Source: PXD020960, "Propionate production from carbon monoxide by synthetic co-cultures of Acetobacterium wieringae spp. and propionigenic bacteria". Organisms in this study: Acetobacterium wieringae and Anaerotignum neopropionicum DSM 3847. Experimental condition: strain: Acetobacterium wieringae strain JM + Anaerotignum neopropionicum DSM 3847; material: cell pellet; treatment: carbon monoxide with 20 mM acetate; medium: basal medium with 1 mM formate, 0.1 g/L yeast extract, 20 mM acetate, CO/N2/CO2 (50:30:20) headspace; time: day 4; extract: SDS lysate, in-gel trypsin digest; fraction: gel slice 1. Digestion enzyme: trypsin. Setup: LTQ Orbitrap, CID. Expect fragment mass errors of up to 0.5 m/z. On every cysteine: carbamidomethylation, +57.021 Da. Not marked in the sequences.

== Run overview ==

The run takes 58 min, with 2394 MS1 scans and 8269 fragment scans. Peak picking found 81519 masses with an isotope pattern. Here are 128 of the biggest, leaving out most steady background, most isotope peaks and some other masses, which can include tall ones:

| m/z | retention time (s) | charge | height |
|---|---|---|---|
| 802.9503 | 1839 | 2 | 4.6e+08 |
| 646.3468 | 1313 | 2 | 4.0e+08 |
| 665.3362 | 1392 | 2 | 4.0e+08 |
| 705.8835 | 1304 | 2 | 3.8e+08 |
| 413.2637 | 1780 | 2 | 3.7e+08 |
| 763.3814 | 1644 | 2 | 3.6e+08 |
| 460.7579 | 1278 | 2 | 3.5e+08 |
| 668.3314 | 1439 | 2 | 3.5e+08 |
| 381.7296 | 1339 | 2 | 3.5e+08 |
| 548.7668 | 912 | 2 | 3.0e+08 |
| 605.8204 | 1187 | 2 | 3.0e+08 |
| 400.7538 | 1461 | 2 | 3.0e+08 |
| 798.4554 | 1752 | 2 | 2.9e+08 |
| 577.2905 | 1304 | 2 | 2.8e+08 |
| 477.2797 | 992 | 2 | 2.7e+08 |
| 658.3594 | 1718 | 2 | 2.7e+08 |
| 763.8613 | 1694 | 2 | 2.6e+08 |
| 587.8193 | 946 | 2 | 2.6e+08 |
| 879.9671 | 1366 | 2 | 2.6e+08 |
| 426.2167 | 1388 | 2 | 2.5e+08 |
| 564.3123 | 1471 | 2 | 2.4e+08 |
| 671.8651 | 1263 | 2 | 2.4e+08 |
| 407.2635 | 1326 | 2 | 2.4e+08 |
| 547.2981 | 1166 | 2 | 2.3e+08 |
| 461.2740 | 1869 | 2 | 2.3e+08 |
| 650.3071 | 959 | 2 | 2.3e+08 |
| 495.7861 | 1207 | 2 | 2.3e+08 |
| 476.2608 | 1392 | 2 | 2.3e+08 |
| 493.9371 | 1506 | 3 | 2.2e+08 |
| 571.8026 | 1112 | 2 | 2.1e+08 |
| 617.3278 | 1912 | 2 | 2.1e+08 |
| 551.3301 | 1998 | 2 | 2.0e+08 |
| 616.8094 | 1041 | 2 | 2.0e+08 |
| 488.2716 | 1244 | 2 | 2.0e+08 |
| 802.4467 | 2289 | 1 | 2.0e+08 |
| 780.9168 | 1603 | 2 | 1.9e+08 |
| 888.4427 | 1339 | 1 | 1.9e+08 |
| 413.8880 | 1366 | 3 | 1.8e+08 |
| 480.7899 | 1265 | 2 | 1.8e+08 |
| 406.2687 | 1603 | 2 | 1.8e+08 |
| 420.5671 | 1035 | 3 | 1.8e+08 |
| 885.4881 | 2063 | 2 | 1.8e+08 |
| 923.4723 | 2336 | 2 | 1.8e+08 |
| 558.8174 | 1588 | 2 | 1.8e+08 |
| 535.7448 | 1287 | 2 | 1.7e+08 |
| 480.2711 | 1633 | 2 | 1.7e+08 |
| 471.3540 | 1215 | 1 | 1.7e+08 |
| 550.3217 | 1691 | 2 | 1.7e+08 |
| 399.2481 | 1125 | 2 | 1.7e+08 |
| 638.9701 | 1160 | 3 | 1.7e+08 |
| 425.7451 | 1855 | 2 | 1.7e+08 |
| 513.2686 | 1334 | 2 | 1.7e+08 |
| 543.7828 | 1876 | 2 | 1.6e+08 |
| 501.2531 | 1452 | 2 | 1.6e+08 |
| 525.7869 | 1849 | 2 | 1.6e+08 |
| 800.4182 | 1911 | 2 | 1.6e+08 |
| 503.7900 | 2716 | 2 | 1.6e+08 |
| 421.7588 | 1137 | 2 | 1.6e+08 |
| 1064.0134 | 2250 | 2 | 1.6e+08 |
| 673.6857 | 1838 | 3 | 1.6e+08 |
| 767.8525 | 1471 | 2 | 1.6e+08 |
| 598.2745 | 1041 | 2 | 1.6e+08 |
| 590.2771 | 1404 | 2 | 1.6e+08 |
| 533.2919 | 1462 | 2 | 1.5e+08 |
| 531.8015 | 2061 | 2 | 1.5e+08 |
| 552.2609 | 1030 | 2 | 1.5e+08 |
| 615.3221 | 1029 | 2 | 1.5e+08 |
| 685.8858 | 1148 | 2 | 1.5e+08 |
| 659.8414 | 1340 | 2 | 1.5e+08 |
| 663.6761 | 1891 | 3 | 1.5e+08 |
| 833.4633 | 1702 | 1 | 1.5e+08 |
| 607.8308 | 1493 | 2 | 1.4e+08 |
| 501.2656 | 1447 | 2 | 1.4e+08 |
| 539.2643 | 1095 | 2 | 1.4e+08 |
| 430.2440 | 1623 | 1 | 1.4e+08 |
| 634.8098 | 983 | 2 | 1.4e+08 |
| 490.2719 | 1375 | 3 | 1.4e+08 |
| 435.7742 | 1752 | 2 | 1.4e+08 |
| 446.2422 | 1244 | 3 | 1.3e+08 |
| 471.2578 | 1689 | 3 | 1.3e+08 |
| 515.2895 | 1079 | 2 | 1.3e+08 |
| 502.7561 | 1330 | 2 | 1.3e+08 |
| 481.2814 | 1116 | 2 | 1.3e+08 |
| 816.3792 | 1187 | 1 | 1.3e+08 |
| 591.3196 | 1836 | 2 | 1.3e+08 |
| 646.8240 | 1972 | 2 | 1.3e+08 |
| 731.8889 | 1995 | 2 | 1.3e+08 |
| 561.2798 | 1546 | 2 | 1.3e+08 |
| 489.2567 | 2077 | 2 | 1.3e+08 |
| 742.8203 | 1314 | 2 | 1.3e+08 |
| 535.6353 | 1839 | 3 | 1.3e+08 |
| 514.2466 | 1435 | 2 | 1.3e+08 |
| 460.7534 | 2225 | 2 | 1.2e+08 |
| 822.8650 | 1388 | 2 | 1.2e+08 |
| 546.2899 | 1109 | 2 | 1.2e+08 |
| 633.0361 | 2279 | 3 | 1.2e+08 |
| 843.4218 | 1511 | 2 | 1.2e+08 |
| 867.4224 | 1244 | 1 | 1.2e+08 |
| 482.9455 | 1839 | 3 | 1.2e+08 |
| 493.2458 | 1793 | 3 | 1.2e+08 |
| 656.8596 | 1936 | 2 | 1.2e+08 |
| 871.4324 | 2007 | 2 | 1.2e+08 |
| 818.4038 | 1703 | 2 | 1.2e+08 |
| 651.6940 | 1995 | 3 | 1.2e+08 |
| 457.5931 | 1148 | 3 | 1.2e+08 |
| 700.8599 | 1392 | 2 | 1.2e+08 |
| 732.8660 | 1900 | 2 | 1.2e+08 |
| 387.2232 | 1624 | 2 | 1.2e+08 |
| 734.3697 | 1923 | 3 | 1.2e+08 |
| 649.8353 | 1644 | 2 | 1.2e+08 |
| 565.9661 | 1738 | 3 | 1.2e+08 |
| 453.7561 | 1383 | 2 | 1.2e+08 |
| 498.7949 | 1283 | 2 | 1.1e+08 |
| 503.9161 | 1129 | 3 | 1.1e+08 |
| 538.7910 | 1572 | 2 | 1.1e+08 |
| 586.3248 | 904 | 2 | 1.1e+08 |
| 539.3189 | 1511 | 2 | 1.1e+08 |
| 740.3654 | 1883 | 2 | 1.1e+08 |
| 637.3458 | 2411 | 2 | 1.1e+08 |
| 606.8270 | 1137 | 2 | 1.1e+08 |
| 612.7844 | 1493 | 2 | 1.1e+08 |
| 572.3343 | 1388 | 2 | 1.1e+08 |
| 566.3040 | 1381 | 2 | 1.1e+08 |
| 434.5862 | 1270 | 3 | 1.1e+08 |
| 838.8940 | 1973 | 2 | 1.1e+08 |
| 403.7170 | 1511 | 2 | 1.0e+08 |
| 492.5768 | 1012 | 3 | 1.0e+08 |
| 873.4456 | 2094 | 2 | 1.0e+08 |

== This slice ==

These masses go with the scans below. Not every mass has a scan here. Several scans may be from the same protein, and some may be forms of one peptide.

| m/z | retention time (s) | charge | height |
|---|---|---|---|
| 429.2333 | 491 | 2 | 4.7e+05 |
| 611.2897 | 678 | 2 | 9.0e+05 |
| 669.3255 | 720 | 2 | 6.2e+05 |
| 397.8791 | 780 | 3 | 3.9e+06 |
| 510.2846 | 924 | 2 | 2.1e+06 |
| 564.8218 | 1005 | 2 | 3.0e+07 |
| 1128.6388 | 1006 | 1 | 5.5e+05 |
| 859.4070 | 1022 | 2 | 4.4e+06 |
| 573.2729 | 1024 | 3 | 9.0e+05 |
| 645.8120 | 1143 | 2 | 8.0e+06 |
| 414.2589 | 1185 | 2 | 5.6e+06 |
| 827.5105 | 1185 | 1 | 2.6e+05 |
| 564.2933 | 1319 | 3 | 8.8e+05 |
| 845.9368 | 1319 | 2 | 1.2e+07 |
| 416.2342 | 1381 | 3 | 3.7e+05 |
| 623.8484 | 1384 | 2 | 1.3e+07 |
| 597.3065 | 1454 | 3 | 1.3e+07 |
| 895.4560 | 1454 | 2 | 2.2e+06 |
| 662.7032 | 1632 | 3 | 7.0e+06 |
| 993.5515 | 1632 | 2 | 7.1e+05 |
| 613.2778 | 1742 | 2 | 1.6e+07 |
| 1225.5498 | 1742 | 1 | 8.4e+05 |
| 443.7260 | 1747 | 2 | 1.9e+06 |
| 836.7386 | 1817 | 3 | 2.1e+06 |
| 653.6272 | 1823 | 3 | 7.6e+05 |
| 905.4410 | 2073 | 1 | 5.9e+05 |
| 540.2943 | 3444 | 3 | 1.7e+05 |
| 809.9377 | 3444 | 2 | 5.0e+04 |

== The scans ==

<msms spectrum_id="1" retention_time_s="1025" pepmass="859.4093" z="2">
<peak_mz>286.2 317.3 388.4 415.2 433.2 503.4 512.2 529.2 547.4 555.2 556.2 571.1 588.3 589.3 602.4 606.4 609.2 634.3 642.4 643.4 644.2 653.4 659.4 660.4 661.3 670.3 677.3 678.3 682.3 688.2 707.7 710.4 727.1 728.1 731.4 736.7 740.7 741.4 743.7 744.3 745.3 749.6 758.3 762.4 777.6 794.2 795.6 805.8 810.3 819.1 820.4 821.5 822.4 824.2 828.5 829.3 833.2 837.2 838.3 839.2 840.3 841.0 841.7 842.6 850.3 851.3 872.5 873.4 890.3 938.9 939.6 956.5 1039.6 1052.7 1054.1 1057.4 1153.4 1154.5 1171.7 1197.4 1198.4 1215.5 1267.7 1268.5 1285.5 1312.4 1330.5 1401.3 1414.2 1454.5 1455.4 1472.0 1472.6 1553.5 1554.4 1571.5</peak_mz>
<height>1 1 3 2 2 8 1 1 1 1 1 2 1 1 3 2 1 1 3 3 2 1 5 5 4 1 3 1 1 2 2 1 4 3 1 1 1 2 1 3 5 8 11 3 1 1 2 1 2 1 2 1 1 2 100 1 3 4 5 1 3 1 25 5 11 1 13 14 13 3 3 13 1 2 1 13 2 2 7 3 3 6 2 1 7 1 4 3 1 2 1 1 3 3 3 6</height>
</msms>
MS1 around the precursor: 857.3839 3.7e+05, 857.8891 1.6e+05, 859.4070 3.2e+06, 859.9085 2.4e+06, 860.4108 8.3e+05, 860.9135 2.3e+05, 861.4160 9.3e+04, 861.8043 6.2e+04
Top hit: AMTENNTQPEVDAAVK
Probability: 0.99
Protein: Ig domain-containing protein (FXB42_07885, A0A5D0WN88)
Peak annotations: y4+ 388.4, b4-H2O+ 415.2, y5+ 503.4, y6+ 602.4, b7-H2O+ 744.3, b7-NH3+ 745.3, y14-H2O++ 749.6, y14++ 758.3, b7+ 762.4, y8+ 828.5, y8+ 13C 829.3, parent-H2O++ 850.3, b8-H2O+ 872.5, b8-NH3+ 873.4, b8+ 890.3, y9+ 956.5, y10+ 1057.4, y11+ 1171.7, b11-H2O+ 1197.4, b11-NH3+ 1198.4, b11+ 1215.5, y12+ 1285.5, b12+ 1330.5, b14-H2O+ 1454.5, b14-H2O+ 13C 1455.4, b14+ 1472.6, b15+ 1571.5

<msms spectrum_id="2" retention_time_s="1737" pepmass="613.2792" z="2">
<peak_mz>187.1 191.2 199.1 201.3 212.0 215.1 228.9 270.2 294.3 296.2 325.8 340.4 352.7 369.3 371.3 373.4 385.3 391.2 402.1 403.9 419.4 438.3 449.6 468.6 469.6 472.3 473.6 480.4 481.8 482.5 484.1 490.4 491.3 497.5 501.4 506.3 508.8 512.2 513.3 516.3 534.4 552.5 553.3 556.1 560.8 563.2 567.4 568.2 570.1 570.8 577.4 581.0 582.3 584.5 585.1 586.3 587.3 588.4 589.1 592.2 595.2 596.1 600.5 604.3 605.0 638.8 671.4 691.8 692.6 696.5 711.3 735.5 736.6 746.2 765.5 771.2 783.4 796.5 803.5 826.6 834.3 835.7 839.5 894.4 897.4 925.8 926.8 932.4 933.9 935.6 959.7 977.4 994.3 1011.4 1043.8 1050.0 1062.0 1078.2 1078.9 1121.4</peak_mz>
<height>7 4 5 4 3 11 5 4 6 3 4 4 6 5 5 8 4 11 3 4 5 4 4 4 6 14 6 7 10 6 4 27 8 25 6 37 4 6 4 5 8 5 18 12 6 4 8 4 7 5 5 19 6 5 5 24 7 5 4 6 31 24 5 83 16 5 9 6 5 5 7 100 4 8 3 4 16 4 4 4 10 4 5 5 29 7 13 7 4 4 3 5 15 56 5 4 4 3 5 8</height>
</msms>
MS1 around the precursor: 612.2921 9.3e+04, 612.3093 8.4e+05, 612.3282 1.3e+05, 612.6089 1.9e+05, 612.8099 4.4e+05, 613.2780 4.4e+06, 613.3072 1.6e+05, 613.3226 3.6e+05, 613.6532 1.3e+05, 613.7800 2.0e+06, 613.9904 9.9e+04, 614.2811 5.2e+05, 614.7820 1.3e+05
Top hit: DVNNSDTWFK
Probability: 0.99
Protein: Ig domain-containing protein (FXB42_07885, A0A5D0WN88)
Peak annotations: a2+ 187.1, b2+ 215.1, y8-H2O++ 497.5, y8++ 506.3, b5-H2O+ 512.2, y9++ 556.1, parent-H2O++ 604.3, parent-NH3++ 605.0, b7+ 746.2, y6+ 783.4, y7+ 897.4, b8+ 932.4, y8+ 1011.4

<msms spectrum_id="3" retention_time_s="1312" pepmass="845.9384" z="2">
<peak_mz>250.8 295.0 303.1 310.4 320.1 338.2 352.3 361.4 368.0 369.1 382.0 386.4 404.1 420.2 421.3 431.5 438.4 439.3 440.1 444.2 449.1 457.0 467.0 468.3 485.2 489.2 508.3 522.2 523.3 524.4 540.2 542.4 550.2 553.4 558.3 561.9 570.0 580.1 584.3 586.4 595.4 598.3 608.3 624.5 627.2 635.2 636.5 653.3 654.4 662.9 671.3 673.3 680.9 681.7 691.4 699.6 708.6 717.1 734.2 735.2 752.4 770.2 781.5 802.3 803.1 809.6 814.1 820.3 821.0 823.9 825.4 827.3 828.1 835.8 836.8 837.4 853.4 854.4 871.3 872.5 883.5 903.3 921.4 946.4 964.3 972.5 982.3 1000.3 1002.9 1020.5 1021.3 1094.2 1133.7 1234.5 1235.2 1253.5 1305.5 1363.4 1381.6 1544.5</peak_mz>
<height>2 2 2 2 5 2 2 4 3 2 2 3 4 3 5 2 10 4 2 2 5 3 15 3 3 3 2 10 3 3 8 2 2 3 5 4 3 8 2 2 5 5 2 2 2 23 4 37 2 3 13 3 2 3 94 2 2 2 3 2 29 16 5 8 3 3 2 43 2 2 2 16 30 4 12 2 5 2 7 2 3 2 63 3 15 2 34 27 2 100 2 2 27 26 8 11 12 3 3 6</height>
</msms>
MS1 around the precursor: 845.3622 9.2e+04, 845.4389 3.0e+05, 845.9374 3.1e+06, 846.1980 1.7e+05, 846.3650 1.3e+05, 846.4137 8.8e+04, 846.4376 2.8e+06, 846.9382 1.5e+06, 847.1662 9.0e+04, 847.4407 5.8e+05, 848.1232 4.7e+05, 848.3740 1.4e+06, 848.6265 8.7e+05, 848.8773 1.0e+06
Top hit: EGAQATIVTEPGVQYK
Probability: 0.99
Protein: Ig domain-containing protein (FXB42_07885, A0A5D0WN88)
Peak annotations: b4-H2O+ 368.0, y3+ 438.4, b5+ 457.0, b6-H2O+ 540.2, b7-H2O+ or y12++ 653.3, b7+ 671.3, y6-H2O+ 673.3, y6+ 691.4, b8-H2O+ 752.4, b8+ 770.2, y15++ 781.5, y7-H2O+ 802.3, y7-H2O+ 13C 803.1, y7+ 820.3, parent-H2O++ 836.8, b9-H2O+ 853.4, b9+ 871.3, y8+ 921.4, b10-H2O+ 982.3, b10+ 1000.3, y9+ 1020.5, y10+ 1133.7, y11+ 1234.5, b13+ 1253.5, y12+ 1305.5, b14+ 1381.6

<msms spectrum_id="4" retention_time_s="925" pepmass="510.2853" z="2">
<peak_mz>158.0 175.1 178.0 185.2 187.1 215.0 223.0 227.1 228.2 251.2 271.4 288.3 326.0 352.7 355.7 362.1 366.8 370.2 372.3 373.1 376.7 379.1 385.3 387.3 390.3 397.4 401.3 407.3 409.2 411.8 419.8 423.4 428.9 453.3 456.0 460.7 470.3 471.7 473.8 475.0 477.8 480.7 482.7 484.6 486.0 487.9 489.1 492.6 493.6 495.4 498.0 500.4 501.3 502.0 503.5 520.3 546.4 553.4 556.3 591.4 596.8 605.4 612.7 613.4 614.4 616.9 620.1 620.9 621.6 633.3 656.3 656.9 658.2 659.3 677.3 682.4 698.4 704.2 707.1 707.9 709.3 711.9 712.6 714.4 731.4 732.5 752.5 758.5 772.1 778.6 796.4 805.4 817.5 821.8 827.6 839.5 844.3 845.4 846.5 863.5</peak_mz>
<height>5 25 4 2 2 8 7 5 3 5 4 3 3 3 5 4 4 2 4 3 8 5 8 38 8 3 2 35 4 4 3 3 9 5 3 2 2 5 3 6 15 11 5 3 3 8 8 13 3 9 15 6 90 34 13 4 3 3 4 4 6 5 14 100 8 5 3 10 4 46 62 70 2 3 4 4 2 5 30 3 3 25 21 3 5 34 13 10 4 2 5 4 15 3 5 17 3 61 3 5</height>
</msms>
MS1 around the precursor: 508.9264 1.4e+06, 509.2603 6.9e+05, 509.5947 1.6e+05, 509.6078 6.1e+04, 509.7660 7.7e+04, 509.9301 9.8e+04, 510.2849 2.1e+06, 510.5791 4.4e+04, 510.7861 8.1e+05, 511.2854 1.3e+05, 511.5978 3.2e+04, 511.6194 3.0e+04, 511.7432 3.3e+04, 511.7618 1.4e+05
Top hit: YSRPEVLR
Probability: 0.85
Protein: 3-isopropylmalate dehydrogenase (leuB, A0ABY6HBA0)
Peak annotations: y1+ 175.1, b2+ 251.2, y2+ 288.3, y3+ 387.3, b3+ 407.3, y7++ 428.9, parent-H2O++ 501.3, y5+ 613.4, y5+ 13C 614.4, b5+ 633.3, b6-H2O+ 714.4, b6+ 732.5, y6-NH3+ 752.5, a7+ 817.5, y7-NH3+ 839.5, b7+ 845.4, b7+ 13C 846.5

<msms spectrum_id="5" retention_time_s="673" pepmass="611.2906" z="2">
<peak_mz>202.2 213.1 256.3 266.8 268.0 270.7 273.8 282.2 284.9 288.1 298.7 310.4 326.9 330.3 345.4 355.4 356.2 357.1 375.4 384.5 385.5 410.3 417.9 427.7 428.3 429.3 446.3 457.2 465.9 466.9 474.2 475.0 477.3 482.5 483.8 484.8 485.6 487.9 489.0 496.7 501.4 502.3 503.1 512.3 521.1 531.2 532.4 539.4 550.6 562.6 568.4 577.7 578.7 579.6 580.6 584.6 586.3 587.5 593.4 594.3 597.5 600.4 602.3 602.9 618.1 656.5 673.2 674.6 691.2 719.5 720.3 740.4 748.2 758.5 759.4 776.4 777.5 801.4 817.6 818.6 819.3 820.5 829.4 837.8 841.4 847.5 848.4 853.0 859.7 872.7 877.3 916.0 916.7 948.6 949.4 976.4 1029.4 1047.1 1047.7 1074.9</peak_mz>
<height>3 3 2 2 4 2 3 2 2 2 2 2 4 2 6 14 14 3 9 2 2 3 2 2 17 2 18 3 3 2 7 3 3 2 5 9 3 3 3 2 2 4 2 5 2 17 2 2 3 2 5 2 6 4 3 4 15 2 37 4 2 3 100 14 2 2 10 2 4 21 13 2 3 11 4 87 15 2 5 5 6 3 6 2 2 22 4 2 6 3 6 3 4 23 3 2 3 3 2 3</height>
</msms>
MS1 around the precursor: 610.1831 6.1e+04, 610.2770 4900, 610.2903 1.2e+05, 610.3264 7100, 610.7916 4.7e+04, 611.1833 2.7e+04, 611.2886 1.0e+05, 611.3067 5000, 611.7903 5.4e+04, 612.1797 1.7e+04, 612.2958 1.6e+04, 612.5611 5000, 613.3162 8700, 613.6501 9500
Top hit: SGETAGTSGEGLR
Probability: 0.99
Protein: Ig domain-containing protein (FXB42_07885, A0A5D0WN88)
Peak annotations: b3-H2O+ 256.3, y3+ 345.4, b4+ 375.4, b5-H2O+ 428.3, b5-H2O+ 13C 429.3, b5+ 446.3, y4+ 474.2, y5+ 531.2, y5+ 13C 532.4, b7-H2O+ 586.3, y6-H2O+ 600.4, parent-H2O++ 602.3, b8-H2O+ 673.2, b8+ 691.2, y7+ 719.5, y8-H2O+ 758.5, y8+ 776.4, y8+ 13C 777.5, y9-H2O+ 829.4, y9+ 847.5, y9+ 13C 848.4, b10+ 877.3, y10+ 948.6, y10+ 13C 949.4

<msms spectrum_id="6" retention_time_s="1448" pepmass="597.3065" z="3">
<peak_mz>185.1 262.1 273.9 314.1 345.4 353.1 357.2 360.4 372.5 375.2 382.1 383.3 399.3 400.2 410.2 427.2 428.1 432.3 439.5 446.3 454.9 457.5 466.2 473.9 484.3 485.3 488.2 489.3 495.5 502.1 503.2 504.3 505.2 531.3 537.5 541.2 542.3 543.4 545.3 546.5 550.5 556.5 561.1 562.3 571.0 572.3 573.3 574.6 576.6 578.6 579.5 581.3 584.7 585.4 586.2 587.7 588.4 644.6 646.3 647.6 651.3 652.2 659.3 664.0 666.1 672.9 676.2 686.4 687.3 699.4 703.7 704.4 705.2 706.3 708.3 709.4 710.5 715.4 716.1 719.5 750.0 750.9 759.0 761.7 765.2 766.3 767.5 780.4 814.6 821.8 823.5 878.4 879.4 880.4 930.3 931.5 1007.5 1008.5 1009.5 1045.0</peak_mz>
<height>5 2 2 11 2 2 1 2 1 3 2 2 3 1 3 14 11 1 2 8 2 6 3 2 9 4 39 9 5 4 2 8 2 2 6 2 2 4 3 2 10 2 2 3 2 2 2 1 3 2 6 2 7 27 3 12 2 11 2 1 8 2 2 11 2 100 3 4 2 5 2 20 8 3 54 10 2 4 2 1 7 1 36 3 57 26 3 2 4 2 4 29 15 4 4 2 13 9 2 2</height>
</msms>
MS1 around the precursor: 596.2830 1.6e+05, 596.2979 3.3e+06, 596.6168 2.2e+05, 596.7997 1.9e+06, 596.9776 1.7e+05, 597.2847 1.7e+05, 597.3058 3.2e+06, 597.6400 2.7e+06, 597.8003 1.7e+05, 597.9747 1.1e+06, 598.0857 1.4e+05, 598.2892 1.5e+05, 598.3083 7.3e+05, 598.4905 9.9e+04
Top hit: SGETAGTSGEGLRLEGLR
Probability: 0.99
Protein: Ig domain-containing protein (FXB42_07885, A0A5D0WN88)
Peak annotations: b4+ 375.2, b5+ 446.3, y10++ 550.5, y12++ 644.6, y13-H2O++ 664.0, y13++ 672.9, y14++ 708.3, y15++ 759.0, y16++ 823.5

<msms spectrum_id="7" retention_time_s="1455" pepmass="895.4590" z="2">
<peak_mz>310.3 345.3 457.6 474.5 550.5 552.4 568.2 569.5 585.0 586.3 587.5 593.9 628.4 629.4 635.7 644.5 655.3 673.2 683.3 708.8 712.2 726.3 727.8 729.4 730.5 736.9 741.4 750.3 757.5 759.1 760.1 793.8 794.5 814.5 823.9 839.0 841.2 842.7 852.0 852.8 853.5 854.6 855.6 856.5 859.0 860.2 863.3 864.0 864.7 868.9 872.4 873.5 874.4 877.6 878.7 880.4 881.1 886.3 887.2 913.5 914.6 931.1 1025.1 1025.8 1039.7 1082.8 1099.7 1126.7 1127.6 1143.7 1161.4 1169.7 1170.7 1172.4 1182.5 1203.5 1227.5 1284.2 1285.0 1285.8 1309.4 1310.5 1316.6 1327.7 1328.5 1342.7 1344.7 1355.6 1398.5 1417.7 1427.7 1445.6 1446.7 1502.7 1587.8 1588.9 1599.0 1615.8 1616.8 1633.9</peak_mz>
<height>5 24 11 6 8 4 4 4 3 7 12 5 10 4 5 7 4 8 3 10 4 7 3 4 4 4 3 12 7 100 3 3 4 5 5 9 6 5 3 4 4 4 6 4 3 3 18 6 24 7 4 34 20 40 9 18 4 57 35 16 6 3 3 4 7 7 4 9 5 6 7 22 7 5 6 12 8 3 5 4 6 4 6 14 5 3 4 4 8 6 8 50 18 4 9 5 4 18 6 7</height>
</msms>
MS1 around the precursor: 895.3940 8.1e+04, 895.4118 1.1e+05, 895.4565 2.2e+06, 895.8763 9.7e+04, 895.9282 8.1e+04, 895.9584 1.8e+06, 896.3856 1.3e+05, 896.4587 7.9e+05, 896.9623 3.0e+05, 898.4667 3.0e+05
Compared with scan 5, the neutral mass is about 568.34 Da heavier. Recurring here: scan 5's b10+ and y3+. Shifted by that mass: scan 5's y5+ to 1099.7 (y10+ here), y8+ to 1344.7 (y13+ here).
Top hit: SGETAGTSGEGLRLEGLR
Probability: 0.99
Protein: Ig domain-containing protein (FXB42_07885, A0A5D0WN88)
Peak annotations: y3+ 345.3, b7-H2O+ 586.3, y5+ 587.5, b8-H2O+ or y13++ 673.2, y14++ 708.8, y15++ 759.1, b10+ 877.6, b10+ 13C 878.7, parent-H2O++ 886.3, y8+ 913.5, y8+ 13C 914.6, y10+ 1099.7, y11-NH3+ 1169.7, y11-NH3+ 13C 1170.7, b13+ 1203.5, b14+ 1316.6, y13-NH3+ 1327.7, y13-NH3+ 13C 1328.5, y13+ 1344.7, b15-H2O+ 1427.7, b15+ 1445.6, b15+ 13C 1446.7, b16+ 1502.7, a17+ 1587.8, b17+ 1615.8, b17+ 13C 1616.8

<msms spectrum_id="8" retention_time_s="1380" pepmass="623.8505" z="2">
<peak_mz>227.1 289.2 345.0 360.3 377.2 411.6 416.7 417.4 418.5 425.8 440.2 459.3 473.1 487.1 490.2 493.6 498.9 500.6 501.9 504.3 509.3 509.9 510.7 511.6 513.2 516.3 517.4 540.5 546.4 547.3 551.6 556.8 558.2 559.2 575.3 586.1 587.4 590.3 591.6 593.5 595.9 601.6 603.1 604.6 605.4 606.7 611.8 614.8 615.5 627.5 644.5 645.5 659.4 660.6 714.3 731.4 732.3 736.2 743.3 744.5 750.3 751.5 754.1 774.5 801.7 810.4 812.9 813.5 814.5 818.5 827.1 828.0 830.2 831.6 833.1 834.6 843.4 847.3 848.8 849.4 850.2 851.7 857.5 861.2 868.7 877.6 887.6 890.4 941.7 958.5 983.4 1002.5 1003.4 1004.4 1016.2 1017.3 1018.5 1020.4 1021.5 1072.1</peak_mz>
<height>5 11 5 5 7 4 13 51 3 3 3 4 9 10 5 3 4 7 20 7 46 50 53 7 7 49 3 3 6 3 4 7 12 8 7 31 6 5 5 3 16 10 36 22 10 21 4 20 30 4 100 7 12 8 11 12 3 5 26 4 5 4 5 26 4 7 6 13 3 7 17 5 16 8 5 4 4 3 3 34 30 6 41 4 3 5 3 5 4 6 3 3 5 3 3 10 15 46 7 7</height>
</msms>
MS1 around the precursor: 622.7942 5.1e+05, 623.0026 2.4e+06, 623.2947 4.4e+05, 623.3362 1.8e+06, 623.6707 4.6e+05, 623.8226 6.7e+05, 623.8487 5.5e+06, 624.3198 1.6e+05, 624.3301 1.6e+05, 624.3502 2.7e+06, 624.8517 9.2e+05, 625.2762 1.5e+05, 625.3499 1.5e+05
Top hit: LLYNVQVQNR
Probability: 0.99
Protein: Ig domain-containing protein (FXB42_07885, A0A5D0WN88)
Peak annotations: b2+ 227.1, y2+ 289.2, y3+ 417.4, y3+ 13C 418.5, b4-NH3+ 487.1, b4+ 504.3, y8++ 510.7, y4+ 516.3, y4+ 13C 517.4, b5+ 603.1, parent-H2O++ 614.8, y5+ 644.5, y5+ 13C 645.5, b6-NH3+ 714.3, b6+ 731.4, b6+ 13C 732.3, y6+ 743.3, y6+ 13C 744.5, b7-NH3+ 813.5, b7-NH3+ 13C 814.5, b7+ 830.2, y7+ 857.5, b8+ 958.5, y8+ 1020.4, y8+ 13C 1021.5

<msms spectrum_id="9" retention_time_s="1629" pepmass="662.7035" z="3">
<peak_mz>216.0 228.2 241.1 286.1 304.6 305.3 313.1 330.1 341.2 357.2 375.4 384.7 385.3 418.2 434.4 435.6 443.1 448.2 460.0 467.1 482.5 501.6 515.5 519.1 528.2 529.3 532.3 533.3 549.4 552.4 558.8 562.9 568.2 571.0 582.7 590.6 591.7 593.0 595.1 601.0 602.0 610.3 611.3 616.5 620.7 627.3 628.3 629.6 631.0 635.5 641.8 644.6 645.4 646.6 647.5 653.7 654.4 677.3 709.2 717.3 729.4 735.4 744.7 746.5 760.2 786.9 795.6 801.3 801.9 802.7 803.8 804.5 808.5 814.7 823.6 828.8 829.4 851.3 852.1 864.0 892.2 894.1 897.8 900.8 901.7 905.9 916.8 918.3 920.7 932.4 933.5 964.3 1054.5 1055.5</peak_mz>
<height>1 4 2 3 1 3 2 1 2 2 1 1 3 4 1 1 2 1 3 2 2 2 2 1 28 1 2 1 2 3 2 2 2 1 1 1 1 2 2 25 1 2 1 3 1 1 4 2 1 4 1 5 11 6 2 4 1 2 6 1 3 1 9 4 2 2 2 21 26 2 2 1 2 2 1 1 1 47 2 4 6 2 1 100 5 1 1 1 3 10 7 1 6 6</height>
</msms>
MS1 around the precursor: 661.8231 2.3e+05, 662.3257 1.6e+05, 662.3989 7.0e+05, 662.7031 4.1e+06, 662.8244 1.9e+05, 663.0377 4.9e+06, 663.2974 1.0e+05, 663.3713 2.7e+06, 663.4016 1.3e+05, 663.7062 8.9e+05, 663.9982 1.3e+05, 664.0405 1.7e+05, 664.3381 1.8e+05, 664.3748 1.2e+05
Top hit: SVVVNAM(ox)SKPEVIDAAVLK
Probability: 0.99
Protein: Ig domain-containing protein (FXB42_07885, A0A5D0WN88)
Peak annotations: b3+ 286.1, y3-H2O+ 341.2, b4+ 385.3, y10++ 528.2, y17+++ 601.0, y12++ 635.5, y7+ 729.4, y14++ 744.7, y15++ 801.3, y16++ 851.3, b17++ 864.0, y17++ 900.8, b18++ 920.7, b9+ 932.4, b9+ 13C 933.5, y10+ 1054.5

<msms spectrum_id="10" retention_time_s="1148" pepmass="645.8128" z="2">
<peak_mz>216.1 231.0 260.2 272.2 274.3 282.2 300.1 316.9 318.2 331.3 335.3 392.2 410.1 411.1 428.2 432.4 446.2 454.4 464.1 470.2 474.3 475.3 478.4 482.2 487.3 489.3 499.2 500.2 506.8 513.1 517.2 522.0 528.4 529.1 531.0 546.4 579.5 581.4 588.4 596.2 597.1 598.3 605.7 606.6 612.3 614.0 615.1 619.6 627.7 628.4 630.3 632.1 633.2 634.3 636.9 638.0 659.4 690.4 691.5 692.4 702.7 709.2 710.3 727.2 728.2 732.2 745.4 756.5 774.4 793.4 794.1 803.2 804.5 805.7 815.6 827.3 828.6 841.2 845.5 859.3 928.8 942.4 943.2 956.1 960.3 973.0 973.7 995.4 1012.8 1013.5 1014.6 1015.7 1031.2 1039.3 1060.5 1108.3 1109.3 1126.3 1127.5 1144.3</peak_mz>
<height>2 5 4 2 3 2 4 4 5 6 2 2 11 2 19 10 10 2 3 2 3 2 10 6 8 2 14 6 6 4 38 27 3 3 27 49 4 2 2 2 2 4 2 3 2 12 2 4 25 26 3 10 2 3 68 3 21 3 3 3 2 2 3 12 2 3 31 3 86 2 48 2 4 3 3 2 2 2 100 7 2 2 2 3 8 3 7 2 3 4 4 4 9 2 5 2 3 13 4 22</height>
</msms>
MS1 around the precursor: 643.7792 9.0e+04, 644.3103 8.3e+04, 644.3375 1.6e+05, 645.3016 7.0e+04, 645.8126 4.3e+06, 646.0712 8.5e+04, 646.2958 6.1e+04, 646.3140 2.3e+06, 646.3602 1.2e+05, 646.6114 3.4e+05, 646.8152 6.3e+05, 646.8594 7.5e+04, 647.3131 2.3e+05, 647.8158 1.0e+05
Top hit: DDSQADINTALK
Probability: 0.99
Protein: Ig domain-containing protein (FXB42_07885, A0A5D0WN88)
Peak annotations: b2+ 231.0, y2+ 260.2, b3-H2O+ 300.1, b3+ 318.2, y3+ 331.3, b4-H2O+ 428.2, y4+ 432.4, b4+ 446.2, y9-H2O++ 478.4, a5+ 489.3, b5-H2O+ 499.2, b5+ 517.2, y10-H2O++ 522.0, y5-H2O+ 528.4, y10++ 531.0, y5+ 546.4, b6-H2O+ 614.0, b6+ 632.1, b6+ 13C 633.2, parent-H2O++ 636.9, y6+ 659.4, b7-H2O+ 727.2, b7+ 745.4, y7-H2O+ 756.5, y7+ 774.4, b8-H2O+ 841.2, y8+ 845.5, b8+ 859.3, b9-H2O+ 942.4, b9+ 960.3, y9+ 973.7, b10-H2O+ 1013.5, b10+ 1031.2, y10+ 1060.5, b11+ 1144.3

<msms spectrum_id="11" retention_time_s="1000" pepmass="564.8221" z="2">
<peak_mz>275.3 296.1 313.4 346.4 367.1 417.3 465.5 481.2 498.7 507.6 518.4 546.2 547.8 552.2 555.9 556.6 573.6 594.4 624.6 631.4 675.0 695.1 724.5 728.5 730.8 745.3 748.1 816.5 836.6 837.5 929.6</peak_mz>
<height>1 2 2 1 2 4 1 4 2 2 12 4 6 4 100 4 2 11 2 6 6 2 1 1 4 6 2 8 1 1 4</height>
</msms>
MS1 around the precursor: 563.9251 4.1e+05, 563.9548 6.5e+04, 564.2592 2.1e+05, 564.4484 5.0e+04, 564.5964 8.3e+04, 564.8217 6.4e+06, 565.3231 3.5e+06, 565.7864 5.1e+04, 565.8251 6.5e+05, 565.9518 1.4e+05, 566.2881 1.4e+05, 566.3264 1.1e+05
Top hit: QAIANITAAQK
Probability: 0.99
Protein: Ig domain-containing protein (FXB42_07885, A0A5D0WN88)
Peak annotations: y2+ 275.3, b3-NH3+ 296.1, b3+ 313.4, y3+ 346.4, y4+ 417.3, b5-NH3+ 481.2, y5+ 518.4, parent-H2O++ 555.9, b6-NH3+ 594.4, y6+ 631.4, y7+ 745.3, y8+ 816.5, y9+ 929.6

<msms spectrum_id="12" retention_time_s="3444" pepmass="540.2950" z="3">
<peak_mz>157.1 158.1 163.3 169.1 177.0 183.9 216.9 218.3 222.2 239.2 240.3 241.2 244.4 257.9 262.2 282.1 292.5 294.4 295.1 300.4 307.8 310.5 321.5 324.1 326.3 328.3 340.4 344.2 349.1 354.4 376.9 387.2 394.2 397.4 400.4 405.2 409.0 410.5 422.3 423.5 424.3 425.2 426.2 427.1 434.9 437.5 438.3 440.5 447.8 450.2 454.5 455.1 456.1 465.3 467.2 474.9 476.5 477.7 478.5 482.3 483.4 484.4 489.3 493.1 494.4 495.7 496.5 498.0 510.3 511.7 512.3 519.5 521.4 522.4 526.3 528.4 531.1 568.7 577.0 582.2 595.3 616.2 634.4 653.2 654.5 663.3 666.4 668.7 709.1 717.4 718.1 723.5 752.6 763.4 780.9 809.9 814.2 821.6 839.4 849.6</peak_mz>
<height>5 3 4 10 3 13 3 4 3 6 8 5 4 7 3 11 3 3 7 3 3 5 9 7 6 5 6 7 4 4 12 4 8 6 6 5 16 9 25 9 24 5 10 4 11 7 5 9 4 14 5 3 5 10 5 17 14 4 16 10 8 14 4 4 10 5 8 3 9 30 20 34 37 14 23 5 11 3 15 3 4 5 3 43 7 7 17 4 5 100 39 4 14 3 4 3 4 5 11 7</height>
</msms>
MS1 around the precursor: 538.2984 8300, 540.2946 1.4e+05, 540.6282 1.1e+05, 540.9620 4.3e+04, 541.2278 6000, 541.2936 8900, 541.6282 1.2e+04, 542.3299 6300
Top hit: ANPIATIVSVAM(ox)M(ox)LR
Probability: 0.99
Protein: 3-isopropylmalate dehydrogenase (leuB, A0ABY6HBA0)
Peak annotations: b2-NH3+ 169.1, y6++ 376.9, b5-NH3+ 450.2, b5+ 467.2, b10-H2O++ 474.9, b11-H2O++ 510.3, b11++ 519.5, y9++ 526.3, y10++ 577.0, y4+ 582.2, y5+ 653.2, b13++ 666.4, y13++ 717.4, y7+ 839.4

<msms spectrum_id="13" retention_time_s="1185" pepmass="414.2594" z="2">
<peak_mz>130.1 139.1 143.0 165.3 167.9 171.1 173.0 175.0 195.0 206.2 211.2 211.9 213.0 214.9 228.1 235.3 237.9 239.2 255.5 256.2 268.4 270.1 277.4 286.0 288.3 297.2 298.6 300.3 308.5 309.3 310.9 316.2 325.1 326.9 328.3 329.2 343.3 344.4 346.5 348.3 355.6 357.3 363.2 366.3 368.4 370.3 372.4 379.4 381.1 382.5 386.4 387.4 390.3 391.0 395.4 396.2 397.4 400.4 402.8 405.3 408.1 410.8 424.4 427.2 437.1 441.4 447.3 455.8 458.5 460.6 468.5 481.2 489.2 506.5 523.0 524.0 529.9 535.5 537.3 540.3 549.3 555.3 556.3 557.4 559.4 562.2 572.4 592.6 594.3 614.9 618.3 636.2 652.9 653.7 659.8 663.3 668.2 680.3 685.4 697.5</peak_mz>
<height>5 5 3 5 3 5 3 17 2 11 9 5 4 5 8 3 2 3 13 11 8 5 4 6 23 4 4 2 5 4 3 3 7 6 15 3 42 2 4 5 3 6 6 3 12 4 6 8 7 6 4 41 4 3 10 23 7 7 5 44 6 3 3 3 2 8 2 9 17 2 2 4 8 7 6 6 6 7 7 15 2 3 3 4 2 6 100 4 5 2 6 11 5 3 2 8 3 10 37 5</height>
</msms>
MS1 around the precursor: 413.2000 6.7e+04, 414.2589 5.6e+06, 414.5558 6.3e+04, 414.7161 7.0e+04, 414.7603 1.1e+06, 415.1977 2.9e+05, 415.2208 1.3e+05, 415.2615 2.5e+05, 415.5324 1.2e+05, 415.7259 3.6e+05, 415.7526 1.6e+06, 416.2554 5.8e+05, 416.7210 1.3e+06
Top hit: AAINAVIR
Probability: 0.99
Protein: Ig domain-containing protein (FXB42_07885, A0A5D0WN88)
Peak annotations: y1+ 175.0, a3+ 228.1, y2+ 288.3, y6++ 343.3, y3+ 387.4, parent-H2O++ 405.3, b5+ 441.4, y4+ 458.5, b6+ 540.3, y5+ 572.4, y6+ 685.4

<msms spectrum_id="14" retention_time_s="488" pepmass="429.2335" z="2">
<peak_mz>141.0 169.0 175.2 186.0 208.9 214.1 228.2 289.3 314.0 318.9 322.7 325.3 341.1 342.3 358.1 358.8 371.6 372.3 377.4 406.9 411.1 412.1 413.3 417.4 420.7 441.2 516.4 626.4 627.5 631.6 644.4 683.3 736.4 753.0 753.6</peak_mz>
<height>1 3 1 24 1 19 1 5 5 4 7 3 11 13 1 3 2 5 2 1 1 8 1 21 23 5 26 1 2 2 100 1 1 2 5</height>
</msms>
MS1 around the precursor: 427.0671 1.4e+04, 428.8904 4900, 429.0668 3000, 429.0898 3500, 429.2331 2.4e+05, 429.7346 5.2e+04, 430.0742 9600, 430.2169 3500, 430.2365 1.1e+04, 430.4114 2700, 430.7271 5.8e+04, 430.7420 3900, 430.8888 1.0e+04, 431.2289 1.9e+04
Relative to scan 8, this peptide measures about 389.23 Da lighter. The peaks in common include that scan's y2+, y3+, y4+ and y5+. Shifted by that mass: that scan's b5+ to 214.1 (b2+ here), b6+ to 342.3 (b3+ here), b7+ to 441.2 (b4+ here).
Top hit: NVQVQNR
Probability: 0.99
Protein: Ig domain-containing protein (FXB42_07885, A0A5D0WN88)
Peak annotations: a2+ 186.0, b2+ 214.1, y2+ 289.3, y5++ 322.7, b3-NH3+ 325.3, b3+ 342.3, y6++ 372.3, y3+ 417.4, b4+ 441.2, y4+ 516.4, y5-NH3+ 627.5, y5+ 644.4

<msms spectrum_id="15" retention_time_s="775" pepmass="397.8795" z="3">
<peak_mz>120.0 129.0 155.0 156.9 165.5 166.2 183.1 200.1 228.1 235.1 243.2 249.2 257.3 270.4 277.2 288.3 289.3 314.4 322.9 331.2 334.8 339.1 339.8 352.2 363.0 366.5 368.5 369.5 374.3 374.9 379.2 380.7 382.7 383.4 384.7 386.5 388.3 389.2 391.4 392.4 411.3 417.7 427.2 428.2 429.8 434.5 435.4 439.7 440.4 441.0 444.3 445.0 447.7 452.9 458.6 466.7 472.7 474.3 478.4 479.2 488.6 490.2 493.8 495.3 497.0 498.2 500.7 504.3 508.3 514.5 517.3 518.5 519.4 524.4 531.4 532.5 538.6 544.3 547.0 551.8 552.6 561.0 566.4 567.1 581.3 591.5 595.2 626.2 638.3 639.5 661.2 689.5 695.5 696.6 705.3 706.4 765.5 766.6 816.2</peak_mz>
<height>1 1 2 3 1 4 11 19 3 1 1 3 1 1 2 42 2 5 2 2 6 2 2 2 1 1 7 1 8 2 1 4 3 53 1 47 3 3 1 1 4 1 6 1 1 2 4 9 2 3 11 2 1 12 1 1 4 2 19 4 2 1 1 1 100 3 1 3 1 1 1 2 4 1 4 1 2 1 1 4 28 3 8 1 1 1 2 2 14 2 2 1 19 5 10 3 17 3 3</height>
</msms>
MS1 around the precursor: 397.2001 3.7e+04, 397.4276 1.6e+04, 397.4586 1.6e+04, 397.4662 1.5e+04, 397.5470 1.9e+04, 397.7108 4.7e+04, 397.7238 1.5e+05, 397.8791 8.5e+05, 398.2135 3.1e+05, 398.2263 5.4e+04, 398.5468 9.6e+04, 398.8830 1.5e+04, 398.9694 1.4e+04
Top hit: AQNIPHQDLR
Probability: 0.99
Protein: Rhodanese domain-containing protein (LNN31_13280, A0ABY6HK59)
Peak annotations: b2-NH3+ 183.1, b2+ 200.1, y2+ 288.3, y5++ 334.8, y6++ 383.4, b7-H2O++ 386.5, b4+ 427.2, b4+ 13C 428.2, y7++ 439.7, b8++ 452.9, y8++ 497.0, y4+ 531.4, y4+ 13C 532.5, y9++ 561.0, y6+ 765.5, y6+ 13C 766.6

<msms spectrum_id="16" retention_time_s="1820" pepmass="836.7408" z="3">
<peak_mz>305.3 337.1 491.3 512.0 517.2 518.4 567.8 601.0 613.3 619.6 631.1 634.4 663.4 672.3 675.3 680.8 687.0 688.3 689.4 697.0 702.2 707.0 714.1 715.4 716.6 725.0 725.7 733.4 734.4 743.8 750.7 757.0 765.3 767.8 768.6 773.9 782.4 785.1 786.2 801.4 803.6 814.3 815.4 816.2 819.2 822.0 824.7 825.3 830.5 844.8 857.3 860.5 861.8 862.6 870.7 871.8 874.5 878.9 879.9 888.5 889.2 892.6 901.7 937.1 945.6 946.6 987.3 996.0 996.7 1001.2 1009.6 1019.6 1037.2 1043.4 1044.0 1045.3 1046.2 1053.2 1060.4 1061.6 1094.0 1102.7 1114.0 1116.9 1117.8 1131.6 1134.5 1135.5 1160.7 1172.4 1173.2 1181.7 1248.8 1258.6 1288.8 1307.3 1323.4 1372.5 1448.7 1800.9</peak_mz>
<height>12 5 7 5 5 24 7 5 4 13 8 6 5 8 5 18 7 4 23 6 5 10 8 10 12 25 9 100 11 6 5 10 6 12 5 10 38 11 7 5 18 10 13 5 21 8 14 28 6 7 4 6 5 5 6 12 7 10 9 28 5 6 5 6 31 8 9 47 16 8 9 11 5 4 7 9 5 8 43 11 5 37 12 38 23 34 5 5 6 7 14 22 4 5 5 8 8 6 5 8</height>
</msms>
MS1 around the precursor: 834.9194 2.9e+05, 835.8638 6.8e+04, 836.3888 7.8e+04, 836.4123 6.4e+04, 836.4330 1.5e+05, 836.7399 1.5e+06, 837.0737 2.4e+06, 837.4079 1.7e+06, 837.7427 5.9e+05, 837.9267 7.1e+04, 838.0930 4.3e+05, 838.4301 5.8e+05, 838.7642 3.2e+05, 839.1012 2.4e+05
Top hit: no confident match

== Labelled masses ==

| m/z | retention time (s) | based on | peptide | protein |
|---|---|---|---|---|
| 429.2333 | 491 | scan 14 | NVQVQNR | Ig domain-containing protein (A0A5D0WN88) |
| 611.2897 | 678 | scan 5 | SGETAGTSGEGLR | Ig domain-containing protein (A0A5D0WN88) |
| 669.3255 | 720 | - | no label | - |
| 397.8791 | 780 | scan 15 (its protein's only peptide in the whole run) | AQNIPHQDLR | Rhodanese domain-containing protein (A0ABY6HK59) (rests on one peptide) |
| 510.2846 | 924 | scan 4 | YSRPEVLR | leuB |
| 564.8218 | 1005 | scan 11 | QAIANITAAQK | Ig domain-containing protein (A0A5D0WN88) |
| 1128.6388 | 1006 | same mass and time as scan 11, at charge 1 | QAIANITAAQK | Ig domain-containing protein (A0A5D0WN88) |
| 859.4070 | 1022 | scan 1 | AMTENNTQPEVDAAVK | Ig domain-containing protein (A0A5D0WN88) |
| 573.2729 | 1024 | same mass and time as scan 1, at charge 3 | AMTENNTQPEVDAAVK | Ig domain-containing protein (A0A5D0WN88) |
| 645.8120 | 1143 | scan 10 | DDSQADINTALK | Ig domain-containing protein (A0A5D0WN88) |
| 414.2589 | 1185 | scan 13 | AAINAVIR | Ig domain-containing protein (A0A5D0WN88) |
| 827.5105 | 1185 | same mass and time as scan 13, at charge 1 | AAINAVIR | Ig domain-containing protein (A0A5D0WN88) |
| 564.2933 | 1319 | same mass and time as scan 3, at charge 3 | EGAQATIVTEPGVQYK | Ig domain-containing protein (A0A5D0WN88) |
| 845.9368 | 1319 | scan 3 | EGAQATIVTEPGVQYK | Ig domain-containing protein (A0A5D0WN88) |
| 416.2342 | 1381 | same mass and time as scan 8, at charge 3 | LLYNVQVQNR | Ig domain-containing protein (A0A5D0WN88) |
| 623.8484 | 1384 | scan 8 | LLYNVQVQNR | Ig domain-containing protein (A0A5D0WN88) |
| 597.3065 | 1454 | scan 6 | SGETAGTSGEGLRLEGLR | Ig domain-containing protein (A0A5D0WN88) |
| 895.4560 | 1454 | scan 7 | SGETAGTSGEGLRLEGLR | Ig domain-containing protein (A0A5D0WN88) |
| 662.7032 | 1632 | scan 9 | SVVVNAM(ox)SKPEVIDAAVLK | Ig domain-containing protein (A0A5D0WN88) |
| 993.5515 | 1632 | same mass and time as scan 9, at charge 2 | SVVVNAM(ox)SKPEVIDAAVLK | Ig domain-containing protein (A0A5D0WN88) |
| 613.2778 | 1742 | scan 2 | DVNNSDTWFK | Ig domain-containing protein (A0A5D0WN88) |
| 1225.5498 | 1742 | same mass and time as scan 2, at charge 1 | DVNNSDTWFK | Ig domain-containing protein (A0A5D0WN88) |
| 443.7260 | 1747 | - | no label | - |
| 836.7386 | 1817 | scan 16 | no label | - |
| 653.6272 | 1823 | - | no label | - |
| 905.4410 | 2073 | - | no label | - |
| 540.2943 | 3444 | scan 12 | ANPIATIVSVAM(ox)M(ox)LR | leuB |
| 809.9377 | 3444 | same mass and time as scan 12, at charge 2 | ANPIATIVSVAM(ox)M(ox)LR | leuB |

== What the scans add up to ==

- Scans 1, 2, 3, 5, 6, 7, 8, 9, 10, 11, 13 and 14: 11 peptides of Ig domain-containing protein (FXB42_07885, A0A5D0WN88). These scans cover residues 28-43, 133-142, 147-174, 227-237, 280-291, 337-352, 457-475 and 494-501 of its 1316 residues.
- Scans 4 and 12: 2 peptides of 3-isopropylmalate dehydrogenase (leuB, A0ABY6HBA0). These scans cover residues 160-167 and 289-303 of its 353 residues.